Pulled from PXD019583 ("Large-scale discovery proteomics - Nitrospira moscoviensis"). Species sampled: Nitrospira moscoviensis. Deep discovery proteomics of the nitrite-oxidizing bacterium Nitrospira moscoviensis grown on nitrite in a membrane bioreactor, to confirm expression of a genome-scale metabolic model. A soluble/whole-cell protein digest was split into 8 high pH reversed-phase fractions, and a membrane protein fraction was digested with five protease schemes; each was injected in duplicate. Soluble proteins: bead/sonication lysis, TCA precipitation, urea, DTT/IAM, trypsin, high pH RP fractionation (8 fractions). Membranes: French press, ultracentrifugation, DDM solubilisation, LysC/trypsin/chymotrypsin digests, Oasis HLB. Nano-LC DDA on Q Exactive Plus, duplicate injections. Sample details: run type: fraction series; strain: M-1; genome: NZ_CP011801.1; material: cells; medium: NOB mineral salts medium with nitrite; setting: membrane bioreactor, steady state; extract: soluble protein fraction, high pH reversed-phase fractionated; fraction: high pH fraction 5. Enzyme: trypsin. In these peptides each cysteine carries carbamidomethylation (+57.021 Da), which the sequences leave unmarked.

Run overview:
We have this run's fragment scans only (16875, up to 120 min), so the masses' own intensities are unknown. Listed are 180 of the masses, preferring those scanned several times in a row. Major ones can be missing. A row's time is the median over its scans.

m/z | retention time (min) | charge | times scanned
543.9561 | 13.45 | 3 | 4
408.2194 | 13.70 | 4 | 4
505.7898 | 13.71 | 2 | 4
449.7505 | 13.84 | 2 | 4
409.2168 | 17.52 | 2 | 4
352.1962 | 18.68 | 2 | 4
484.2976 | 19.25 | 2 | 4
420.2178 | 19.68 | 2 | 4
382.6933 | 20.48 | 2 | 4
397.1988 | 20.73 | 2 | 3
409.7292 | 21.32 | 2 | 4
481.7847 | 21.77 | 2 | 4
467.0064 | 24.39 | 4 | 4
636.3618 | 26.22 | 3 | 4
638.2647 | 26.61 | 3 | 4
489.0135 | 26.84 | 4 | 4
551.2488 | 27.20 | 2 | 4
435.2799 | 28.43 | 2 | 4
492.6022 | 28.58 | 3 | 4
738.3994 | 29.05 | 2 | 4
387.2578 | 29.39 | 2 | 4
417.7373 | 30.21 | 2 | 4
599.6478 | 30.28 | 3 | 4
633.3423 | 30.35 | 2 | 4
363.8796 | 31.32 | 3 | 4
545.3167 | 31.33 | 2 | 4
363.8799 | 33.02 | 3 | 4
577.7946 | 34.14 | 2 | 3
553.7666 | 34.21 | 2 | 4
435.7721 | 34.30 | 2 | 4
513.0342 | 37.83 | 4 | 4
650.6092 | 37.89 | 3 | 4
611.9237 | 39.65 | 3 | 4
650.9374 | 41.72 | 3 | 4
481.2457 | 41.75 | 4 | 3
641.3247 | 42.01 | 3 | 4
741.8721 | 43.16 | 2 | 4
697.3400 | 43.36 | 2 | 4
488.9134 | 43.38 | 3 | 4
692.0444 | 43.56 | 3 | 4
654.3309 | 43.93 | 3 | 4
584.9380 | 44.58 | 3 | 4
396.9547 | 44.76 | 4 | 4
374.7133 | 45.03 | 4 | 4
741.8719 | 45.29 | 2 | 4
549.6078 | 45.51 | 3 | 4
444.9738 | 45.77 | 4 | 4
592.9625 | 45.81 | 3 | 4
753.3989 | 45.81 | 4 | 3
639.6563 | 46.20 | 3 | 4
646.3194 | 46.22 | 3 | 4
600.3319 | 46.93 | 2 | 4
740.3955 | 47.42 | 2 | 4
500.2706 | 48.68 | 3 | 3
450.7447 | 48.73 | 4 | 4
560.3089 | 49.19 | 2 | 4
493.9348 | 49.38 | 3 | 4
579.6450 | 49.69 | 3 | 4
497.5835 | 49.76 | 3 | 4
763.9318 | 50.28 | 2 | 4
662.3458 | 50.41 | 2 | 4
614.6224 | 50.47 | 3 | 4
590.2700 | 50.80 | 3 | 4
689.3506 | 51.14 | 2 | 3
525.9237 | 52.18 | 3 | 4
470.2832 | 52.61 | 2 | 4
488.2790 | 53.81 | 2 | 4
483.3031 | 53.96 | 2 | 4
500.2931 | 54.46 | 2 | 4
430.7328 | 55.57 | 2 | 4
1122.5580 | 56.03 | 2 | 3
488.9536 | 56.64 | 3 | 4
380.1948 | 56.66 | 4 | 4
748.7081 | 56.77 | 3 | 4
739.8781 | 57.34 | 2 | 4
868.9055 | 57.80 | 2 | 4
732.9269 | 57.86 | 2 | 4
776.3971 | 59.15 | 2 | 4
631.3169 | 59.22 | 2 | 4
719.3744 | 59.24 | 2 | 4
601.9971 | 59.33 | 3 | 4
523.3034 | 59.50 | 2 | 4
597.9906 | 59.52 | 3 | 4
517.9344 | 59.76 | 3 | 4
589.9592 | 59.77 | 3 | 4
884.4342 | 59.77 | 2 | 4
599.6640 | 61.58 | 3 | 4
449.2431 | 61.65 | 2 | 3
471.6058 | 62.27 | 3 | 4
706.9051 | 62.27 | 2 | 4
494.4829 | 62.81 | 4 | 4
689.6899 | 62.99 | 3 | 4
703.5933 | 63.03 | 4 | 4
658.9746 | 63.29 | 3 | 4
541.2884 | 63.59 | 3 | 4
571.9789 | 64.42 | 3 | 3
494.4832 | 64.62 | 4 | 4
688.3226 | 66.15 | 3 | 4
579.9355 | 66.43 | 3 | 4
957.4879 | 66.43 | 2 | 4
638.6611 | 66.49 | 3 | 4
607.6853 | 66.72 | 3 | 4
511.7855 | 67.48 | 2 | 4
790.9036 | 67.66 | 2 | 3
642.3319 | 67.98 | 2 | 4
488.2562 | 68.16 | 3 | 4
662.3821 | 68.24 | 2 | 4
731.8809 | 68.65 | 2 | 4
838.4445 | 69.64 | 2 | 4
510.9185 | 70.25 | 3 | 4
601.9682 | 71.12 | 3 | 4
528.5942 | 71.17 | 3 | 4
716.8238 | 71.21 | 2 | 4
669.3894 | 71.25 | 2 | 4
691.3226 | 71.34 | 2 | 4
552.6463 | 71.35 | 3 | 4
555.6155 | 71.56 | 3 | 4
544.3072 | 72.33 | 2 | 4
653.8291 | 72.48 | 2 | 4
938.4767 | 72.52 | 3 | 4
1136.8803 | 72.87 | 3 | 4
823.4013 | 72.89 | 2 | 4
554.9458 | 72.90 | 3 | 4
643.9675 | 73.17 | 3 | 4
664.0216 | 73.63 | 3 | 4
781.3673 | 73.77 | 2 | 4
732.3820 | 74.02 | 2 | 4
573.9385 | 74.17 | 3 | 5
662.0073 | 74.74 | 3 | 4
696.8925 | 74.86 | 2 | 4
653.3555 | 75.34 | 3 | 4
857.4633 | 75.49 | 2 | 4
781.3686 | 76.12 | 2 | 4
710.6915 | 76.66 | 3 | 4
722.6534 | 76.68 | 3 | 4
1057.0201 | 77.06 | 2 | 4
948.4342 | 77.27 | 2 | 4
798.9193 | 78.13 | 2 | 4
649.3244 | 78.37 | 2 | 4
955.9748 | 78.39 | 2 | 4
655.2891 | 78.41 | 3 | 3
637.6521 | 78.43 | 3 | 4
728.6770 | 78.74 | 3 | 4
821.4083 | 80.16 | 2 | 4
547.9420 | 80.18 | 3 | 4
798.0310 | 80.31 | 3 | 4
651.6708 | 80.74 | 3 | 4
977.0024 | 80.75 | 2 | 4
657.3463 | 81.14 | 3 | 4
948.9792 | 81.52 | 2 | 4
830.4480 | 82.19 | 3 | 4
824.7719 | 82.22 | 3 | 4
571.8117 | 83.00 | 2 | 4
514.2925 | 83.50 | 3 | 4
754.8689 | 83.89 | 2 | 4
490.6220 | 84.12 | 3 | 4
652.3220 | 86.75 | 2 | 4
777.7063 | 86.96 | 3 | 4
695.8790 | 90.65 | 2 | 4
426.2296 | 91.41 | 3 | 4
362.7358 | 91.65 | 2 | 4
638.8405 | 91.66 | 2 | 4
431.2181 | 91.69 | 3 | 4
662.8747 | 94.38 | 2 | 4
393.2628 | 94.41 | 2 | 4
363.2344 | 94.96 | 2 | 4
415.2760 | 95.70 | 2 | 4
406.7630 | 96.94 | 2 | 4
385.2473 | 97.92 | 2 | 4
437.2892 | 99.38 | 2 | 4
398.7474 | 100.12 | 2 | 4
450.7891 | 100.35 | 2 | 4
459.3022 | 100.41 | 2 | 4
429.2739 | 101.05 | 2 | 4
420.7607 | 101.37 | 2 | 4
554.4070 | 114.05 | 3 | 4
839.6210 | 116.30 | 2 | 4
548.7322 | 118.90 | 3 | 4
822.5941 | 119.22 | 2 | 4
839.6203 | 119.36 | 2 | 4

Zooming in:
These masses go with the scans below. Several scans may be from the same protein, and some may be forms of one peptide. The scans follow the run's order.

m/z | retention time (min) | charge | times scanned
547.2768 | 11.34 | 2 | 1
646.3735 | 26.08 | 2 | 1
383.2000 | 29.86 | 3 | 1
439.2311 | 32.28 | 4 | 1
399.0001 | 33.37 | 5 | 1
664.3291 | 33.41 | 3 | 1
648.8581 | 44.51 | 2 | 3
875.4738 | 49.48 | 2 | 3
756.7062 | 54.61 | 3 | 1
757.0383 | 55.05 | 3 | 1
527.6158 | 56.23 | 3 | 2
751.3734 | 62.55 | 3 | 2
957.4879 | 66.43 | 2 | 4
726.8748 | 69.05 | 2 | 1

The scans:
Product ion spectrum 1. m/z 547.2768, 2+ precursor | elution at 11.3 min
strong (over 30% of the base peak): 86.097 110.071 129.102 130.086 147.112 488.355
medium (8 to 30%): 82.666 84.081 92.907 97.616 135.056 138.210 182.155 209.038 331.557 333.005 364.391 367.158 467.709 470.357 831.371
Possible sequences: none found

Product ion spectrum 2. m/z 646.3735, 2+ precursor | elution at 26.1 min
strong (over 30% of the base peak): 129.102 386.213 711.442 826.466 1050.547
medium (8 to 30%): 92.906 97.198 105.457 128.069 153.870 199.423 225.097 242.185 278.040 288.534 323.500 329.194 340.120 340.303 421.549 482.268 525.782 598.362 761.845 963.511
Possible sequences:
#1 LKSHDLLVGPGR (99%)
Source protein: Dihydroxy-acid dehydratase (ilvD, A0A0K2GGT9)
Interpreted peaks: 329.194 = y3, 386.213 = y4, 598.362 = y6, 711.442 = y7, 826.466 = y8, 963.511 = y9, 482.268 = y9^2, 1050.547 = y10, 525.782 = y10^2, 242.185 = b2, 340.120 = internal SHD

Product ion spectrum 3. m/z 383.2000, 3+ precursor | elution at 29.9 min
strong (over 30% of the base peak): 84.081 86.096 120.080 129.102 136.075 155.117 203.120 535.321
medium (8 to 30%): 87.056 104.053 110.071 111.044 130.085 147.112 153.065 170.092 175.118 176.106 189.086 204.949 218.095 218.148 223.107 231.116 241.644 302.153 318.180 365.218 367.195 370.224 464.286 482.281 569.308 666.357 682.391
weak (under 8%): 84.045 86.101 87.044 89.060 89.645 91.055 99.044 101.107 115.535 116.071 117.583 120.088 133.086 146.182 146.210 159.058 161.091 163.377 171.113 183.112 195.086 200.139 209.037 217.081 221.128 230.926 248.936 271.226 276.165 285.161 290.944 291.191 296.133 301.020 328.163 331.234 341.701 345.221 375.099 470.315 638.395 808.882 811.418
Possible sequences:
#1 NMYTGHILAK (99%)
Source protein: Putative SAM-dependent methyltransferase (NITMOv2_3497, A0A0K2GGA7)
Interpreted peaks: 147.112 = y1, 218.148 = y2, 331.234 = y3, 291.191 = y5^2, 638.395 = y6, 370.224 = y7^2, 129.102 = y1-18, 130.085 = y1-17, 200.139 = y2-18, 87.056 = a1, 218.095 = a2, 296.133 = internal TGH, 84.081 = K-17 immonium, 86.096 = L/I immonium, 101.107 = K immonium, 104.053 = M immonium, 110.071 = H immonium, 136.075 = Y immonium

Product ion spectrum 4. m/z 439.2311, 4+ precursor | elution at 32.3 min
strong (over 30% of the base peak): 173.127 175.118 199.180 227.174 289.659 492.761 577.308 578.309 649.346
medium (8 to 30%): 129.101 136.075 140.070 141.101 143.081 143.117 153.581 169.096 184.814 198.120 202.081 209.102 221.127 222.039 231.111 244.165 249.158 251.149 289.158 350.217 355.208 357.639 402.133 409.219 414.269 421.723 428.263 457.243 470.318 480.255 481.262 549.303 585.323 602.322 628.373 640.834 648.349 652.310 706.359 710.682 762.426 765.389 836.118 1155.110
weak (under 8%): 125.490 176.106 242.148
Possible sequences:
#1 AATVDQAIAAHCTIRR (90%)
Source protein: Triosephosphate isomerase (tpiA, A0A0K2G987)
Interpreted peaks: 175.118 = y1, 421.723 = y6^2, 457.243 = y7^2, 492.761 = y8^2, 549.303 = y9^2, 706.359 = y12^2, 143.081 = b2
Further peaks fit a co-eluting peptide: LLAPAAYR (2+), giving 227.174 = b2, 409.219 = y3, 480.255 = y4, 577.308 = y5, 648.349 = y6

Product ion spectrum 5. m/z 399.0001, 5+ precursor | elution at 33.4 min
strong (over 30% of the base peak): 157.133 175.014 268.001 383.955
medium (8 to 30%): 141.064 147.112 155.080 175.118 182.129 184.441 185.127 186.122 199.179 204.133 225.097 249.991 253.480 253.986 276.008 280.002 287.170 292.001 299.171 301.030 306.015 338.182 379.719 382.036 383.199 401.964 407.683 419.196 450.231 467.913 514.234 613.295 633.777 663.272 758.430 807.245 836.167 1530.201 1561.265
Possible sequences:
#1 ALLANNKDHLSHYYM[+15.9949]GK (90%)
Source protein: Peptidase M48 domain-containing protein (NITMOv2_1069, A0A0K2G986)
Interpreted peaks: 147.112 = y1, 204.133 = y2, 514.234 = y4, 407.683 = y6^2, 633.777 = y10^2, 185.127 = b2, 186.122 = y2-18, 287.170 = y3-64, 450.231 = y4-64, 613.295 = y5-64, 157.133 = a2, 299.171 = internal LAN, 338.182 = internal HLS

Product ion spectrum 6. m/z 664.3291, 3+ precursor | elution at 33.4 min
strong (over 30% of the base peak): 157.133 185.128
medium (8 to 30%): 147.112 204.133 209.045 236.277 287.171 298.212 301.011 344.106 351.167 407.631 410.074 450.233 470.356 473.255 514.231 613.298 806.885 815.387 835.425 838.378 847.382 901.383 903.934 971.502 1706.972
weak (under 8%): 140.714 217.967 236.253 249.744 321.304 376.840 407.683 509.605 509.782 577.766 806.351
The same neutral mass as scan 5, at another charge and at about the same time. Shared peaks include that scan's b2, y1, y2, y4 and y6^2.
Possible sequences:
#1 ALLANNKDHLSHYYM[+15.9949]GK (99%)
Source protein: Peptidase M48 domain-containing protein (NITMOv2_1069, A0A0K2G986)
Interpreted peaks: 147.112 = y1, 204.133 = y2, 351.167 = y3, 514.231 = y4, 407.683 = y6^2, 901.383 = y7, 847.382 = y14^2, 903.934 = y15^2, 185.128 = b2, 298.212 = b3, 287.171 = y3-64, 450.233 = y4-64, 613.298 = y5-64, 815.387 = y14-64^2, 838.378 = y14-18^2, 157.133 = a2

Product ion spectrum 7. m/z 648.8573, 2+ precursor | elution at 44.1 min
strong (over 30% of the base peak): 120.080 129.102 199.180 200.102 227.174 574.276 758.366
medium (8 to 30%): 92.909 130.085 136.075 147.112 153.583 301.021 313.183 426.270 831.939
Possible sequences:
#1 LIAQIPSPDSQK (90%)
Source protein: Uncharacterized protein (NITMOv2_3056, A0A0K2GES9)
Interpreted peaks: 147.112 = y1, 574.276 = y5, 758.366 = y7, 227.174 = b2, 426.270 = b4, 129.102 = y1-18, 130.085 = y1-17, 199.180 = a2, 200.102 = internal AQ, 313.183 = internal IAQ

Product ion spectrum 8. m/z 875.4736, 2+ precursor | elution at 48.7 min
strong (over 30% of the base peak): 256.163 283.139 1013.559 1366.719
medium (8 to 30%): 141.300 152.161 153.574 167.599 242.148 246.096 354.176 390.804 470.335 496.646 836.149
Possible sequences:
#1 AALQPGQAPPGATVSLSGK (60%)
Source protein: IPT/TIG domain-containing protein (NITMOv2_2960, A0A0K2GEH7), if the peptide is right
Interpreted peaks: 1013.559 = y11, 1366.719 = y15, 256.163 = b3, 283.139 = internal QPG, 354.176 = internal PGQA

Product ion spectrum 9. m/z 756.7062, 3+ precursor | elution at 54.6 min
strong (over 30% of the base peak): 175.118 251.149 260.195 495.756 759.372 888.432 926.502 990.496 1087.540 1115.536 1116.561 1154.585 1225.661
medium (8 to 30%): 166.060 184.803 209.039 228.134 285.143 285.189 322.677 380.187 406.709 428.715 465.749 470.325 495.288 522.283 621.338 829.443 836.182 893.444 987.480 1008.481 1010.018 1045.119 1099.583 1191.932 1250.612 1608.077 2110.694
Possible sequences:
#1 ADAIRETMVQYPSGQVM[+15.9949]TVR (90%)
Source protein: Dienelactone hydrolase-like enzyme (NITMOv2_1414, A0A0K2GA41)
Interpreted peaks: 175.118 = y1, 621.338 = y5, 893.444 = y8, 990.496 = y9, 495.756 = y9^2, 888.432 = b8, 987.480 = b9, 1115.536 = b10, 829.443 = y8-64, 926.502 = y9-64

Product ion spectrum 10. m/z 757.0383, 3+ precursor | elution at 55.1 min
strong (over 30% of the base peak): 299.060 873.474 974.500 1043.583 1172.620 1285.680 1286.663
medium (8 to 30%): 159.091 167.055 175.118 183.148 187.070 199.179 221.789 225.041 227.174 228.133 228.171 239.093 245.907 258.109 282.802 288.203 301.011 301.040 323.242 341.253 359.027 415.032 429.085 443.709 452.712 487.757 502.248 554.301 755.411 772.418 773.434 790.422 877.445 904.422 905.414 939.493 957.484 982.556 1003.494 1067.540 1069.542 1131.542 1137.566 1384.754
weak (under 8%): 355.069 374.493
Possible sequences:
#1 ADAIRETM[+15.9949]VQYPSGQVMTVR via the M+1 peak (90%)
Source protein: Dienelactone hydrolase-like enzyme (NITMOv2_1414, A0A0K2GA41)
Interpreted peaks: 175.118 = y1, 790.422 = y7, 877.445 = y8, 974.500 = y9, 487.757 = y9^2, 1137.566 = y10, 187.070 = b2, 258.109 = b3, 904.422 = b8, 452.712 = b8^2, 1003.494 = b9, 502.248 = b9^2, 1131.542 = b10, 772.418 = y7-18, 957.484 = y9-17, 443.709 = b8-18^2, 1067.540 = b10-64

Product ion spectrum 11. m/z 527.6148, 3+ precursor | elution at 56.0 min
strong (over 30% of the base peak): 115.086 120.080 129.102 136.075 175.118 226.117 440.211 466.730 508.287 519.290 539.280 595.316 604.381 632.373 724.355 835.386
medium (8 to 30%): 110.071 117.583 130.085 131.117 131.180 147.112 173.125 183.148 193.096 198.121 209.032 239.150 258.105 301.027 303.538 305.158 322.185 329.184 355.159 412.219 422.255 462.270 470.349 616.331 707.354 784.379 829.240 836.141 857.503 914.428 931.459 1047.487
Possible sequences:
#1 KGIGYLPQESSVFR (99%)
Source protein: Putative lipopolysaccharide transport protein B: ATP-binding component of ABC superfamily (lptB, A0A0K2G9P8)
Interpreted peaks: 175.118 = y1, 322.185 = y2, 508.287 = y4, 595.316 = y5, 724.355 = y6, 519.290 = b5, 632.373 = b6, 305.158 = y2-17, 835.386 = y7-17, 931.459 = y8-18, 466.730 = y8-17^2, 604.381 = a6, 198.121 = internal PQ-28, 226.117 = internal PQ, 258.105 = internal QE, 355.159 = internal PQE, 120.080 = F immonium, 136.075 = Y immonium

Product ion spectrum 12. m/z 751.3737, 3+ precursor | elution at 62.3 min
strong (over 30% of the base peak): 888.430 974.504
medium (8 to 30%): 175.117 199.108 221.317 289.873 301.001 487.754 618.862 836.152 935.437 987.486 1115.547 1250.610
Relative to scan 9, this peptide measures about 16.00 Da lighter. The peaks in common include scan 9's b9, b10 and y1. Moved by the same mass, divided by the ion's charge: that scan's y9 to 974.504, y9^2 to 487.754.
Possible sequences:
#1 ADAIRETMVQYPSGQVMTVR (90%)
Source protein: Dienelactone hydrolase-like enzyme (NITMOv2_1414, A0A0K2GA41)
Interpreted peaks: 175.117 = y1, 974.504 = y9, 487.754 = y9^2, 987.486 = b9, 1115.547 = b10

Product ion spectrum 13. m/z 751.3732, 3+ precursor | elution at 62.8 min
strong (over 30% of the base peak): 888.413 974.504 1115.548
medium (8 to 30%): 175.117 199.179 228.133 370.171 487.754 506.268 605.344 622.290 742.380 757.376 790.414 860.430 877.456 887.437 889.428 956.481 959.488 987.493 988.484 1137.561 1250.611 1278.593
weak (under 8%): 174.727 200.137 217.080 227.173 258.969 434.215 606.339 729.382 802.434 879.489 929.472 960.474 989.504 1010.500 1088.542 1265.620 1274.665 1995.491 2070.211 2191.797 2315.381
Same precursor as scan 12 and at about the same time. Shared peaks include scan 12's b9, b10, y1, y9 and y9^2.
Possible sequences:
#1 ADAIRETMVQYPSGQVMTVR (99%)
Source protein: Dienelactone hydrolase-like enzyme (NITMOv2_1414, A0A0K2GA41)
Interpreted peaks: 175.117 = y1, 506.268 = y4, 605.344 = y5, 790.414 = y7, 877.456 = y8, 974.504 = y9, 487.754 = y9^2, 1137.561 = y10, 1265.620 = y11, 757.376 = b7, 888.413 = b8, 987.493 = b9, 1115.548 = b10, 1278.593 = b11, 860.430 = y8-17, 956.481 = y9-18, 989.504 = y17-17^2, 729.382 = a7, 959.488 = a9, 1250.611 = a11, 200.137 = internal VQ-28, 228.133 = internal VQ, 370.171 = internal PSGQ

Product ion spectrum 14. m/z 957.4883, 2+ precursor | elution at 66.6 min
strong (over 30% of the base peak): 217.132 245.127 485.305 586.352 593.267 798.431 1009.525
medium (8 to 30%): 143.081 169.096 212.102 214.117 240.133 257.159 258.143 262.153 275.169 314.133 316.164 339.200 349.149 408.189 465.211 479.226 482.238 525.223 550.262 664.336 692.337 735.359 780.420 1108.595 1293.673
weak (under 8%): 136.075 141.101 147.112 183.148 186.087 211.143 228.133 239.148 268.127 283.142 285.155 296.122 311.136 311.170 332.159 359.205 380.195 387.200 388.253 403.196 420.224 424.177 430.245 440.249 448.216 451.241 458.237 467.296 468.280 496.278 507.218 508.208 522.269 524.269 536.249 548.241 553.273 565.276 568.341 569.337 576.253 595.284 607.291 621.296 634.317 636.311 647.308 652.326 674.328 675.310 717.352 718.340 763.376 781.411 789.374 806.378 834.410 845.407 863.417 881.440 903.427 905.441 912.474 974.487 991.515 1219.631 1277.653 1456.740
Possible sequences:
#1 AAAPFYGQVPNPDTPLQK (99%)
Source protein: Dienelactone hydrolase-like enzyme (NITMOv2_1414, A0A0K2GA41)
Interpreted peaks: 147.112 = y1, 275.169 = y2, 388.253 = y3, 485.305 = y4, 586.352 = y5, 798.431 = y7, 912.474 = y8, 1009.525 = y9, 1108.595 = y10, 1293.673 = y12, 1456.740 = y13, 143.081 = b2, 214.117 = b3, 311.170 = b4, 458.237 = b5, 621.296 = b6, 806.378 = b8, 905.441 = b9, 257.159 = y2-18, 258.143 = y2-17, 467.296 = y4-18, 468.280 = y4-17, 568.341 = y5-18, 780.420 = y7-18, 781.411 = y7-17, 991.515 = y9-18, 1219.631 = y11-17, 430.245 = a5, 141.101 = internal AP-28, 169.096 = internal AP, 183.148 = internal PL-28, 186.087 = internal GQ, 211.143 = internal PL, 212.102 = internal PN, 217.132 = internal PF-28, 228.133 = internal QV, 240.133 = internal AAP, 245.127 = internal PF, 283.142 = internal FY-28, 285.155 = internal GQV, 296.122 = internal PDT-18, 311.136 = internal FY, 314.133 = internal PDT, 316.164 = internal APF, 339.200 = internal PLQ, 349.149 = internal YGQ, 387.200 = internal AAPF, 408.189 = internal PFY, 424.177 = internal PNPD, 440.249 = internal TPLQ, 448.216 = internal YGQV, 465.211 = internal PFYG, 479.226 = internal APFY, 524.269 = internal PDTPL, 525.223 = internal PNPDT, 593.267 = internal PFYGQ, 652.326 = internal PDTPLQ, 692.337 = internal PFYGQV, 136.075 = Y immonium

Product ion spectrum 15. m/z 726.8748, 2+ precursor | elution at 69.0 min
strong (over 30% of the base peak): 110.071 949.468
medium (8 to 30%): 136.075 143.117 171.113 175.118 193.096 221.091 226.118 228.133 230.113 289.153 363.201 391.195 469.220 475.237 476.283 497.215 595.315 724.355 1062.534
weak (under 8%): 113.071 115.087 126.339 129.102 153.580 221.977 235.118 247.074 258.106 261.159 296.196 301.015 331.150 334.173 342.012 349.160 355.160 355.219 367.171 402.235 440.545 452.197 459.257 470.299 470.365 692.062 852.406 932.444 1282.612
Relative to scan 11, the neutral mass is about 128.09 Da lighter. The peaks in common include that scan's y1, y5 and y6. Moved by the same mass: that scan's b5 to 391.195 (b4 here).
Possible sequences:
#1 GIGYLPQESSVFR (99%)
Source protein: Putative lipopolysaccharide transport protein B: ATP-binding component of ABC superfamily (lptB, A0A0K2G9P8)
Interpreted peaks: 175.118 = y1, 595.315 = y5, 724.355 = y6, 852.406 = y7, 949.468 = y8, 475.237 = y8^2, 171.113 = b2, 228.133 = b3, 391.195 = b4, 932.444 = y8-17, 143.117 = a2, 363.201 = a4, 193.096 = internal GY-28, 221.091 = internal GY, 226.118 = internal PQ, 230.113 = internal QE-28, 258.106 = internal QE, 334.173 = internal IGY, 355.160 = internal PQE, 136.075 = Y immonium

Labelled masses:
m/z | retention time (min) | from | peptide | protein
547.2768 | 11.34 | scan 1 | unknown | -
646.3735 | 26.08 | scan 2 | LKSHDLLVGPGR | ilvD
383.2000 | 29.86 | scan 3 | NMYTGHILAK | Putative SAM-dependent methyltransferase (A0A0K2GGA7)
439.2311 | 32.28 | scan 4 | AATVDQAIAAHCTIRR | tpiA
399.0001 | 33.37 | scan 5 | ALLANNKDHLSHYYM[+15.9949]GK | Peptidase M48 domain-containing protein (A0A0K2G986)
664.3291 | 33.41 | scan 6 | ALLANNKDHLSHYYM[+15.9949]GK | Peptidase M48 domain-containing protein (A0A0K2G986)
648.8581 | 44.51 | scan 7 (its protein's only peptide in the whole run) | LIAQIPSPDSQK | Uncharacterized protein (A0A0K2GES9) (rests on one peptide)
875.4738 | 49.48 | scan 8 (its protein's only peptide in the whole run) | AALQPGQAPPGATVSLSGK (uncertain) | IPT/TIG domain-containing protein (A0A0K2GEH7), if the peptide is right (rests on one peptide)
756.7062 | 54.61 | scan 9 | ADAIRETMVQYPSGQVM[+15.9949]TVR | Dienelactone hydrolase-like enzyme (A0A0K2GA41)
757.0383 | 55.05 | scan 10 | ADAIRETM[+15.9949]VQYPSGQVMTVR via the M+1 peak | Dienelactone hydrolase-like enzyme (A0A0K2GA41)
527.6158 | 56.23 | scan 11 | KGIGYLPQESSVFR | lptB
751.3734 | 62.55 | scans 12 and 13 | ADAIRETMVQYPSGQVMTVR | Dienelactone hydrolase-like enzyme (A0A0K2GA41)
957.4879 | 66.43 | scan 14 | AAAPFYGQVPNPDTPLQK | Dienelactone hydrolase-like enzyme (A0A0K2GA41)
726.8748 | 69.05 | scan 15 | GIGYLPQESSVFR | lptB

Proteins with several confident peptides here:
- Scans 9, 10, 12, 13 and 14: 2 peptides of Dienelactone hydrolase-like enzyme (NITMOv2_1414, A0A0K2GA41). These scans cover residues 2-21 and 141-158 of its 235 residues.
- Scans 11 and 15: 2 peptides of Putative lipopolysaccharide transport protein B: ATP-binding component of ABC superfamily (lptB, A0A0K2G9P8). These scans cover residues 98-111 of its 260 residues.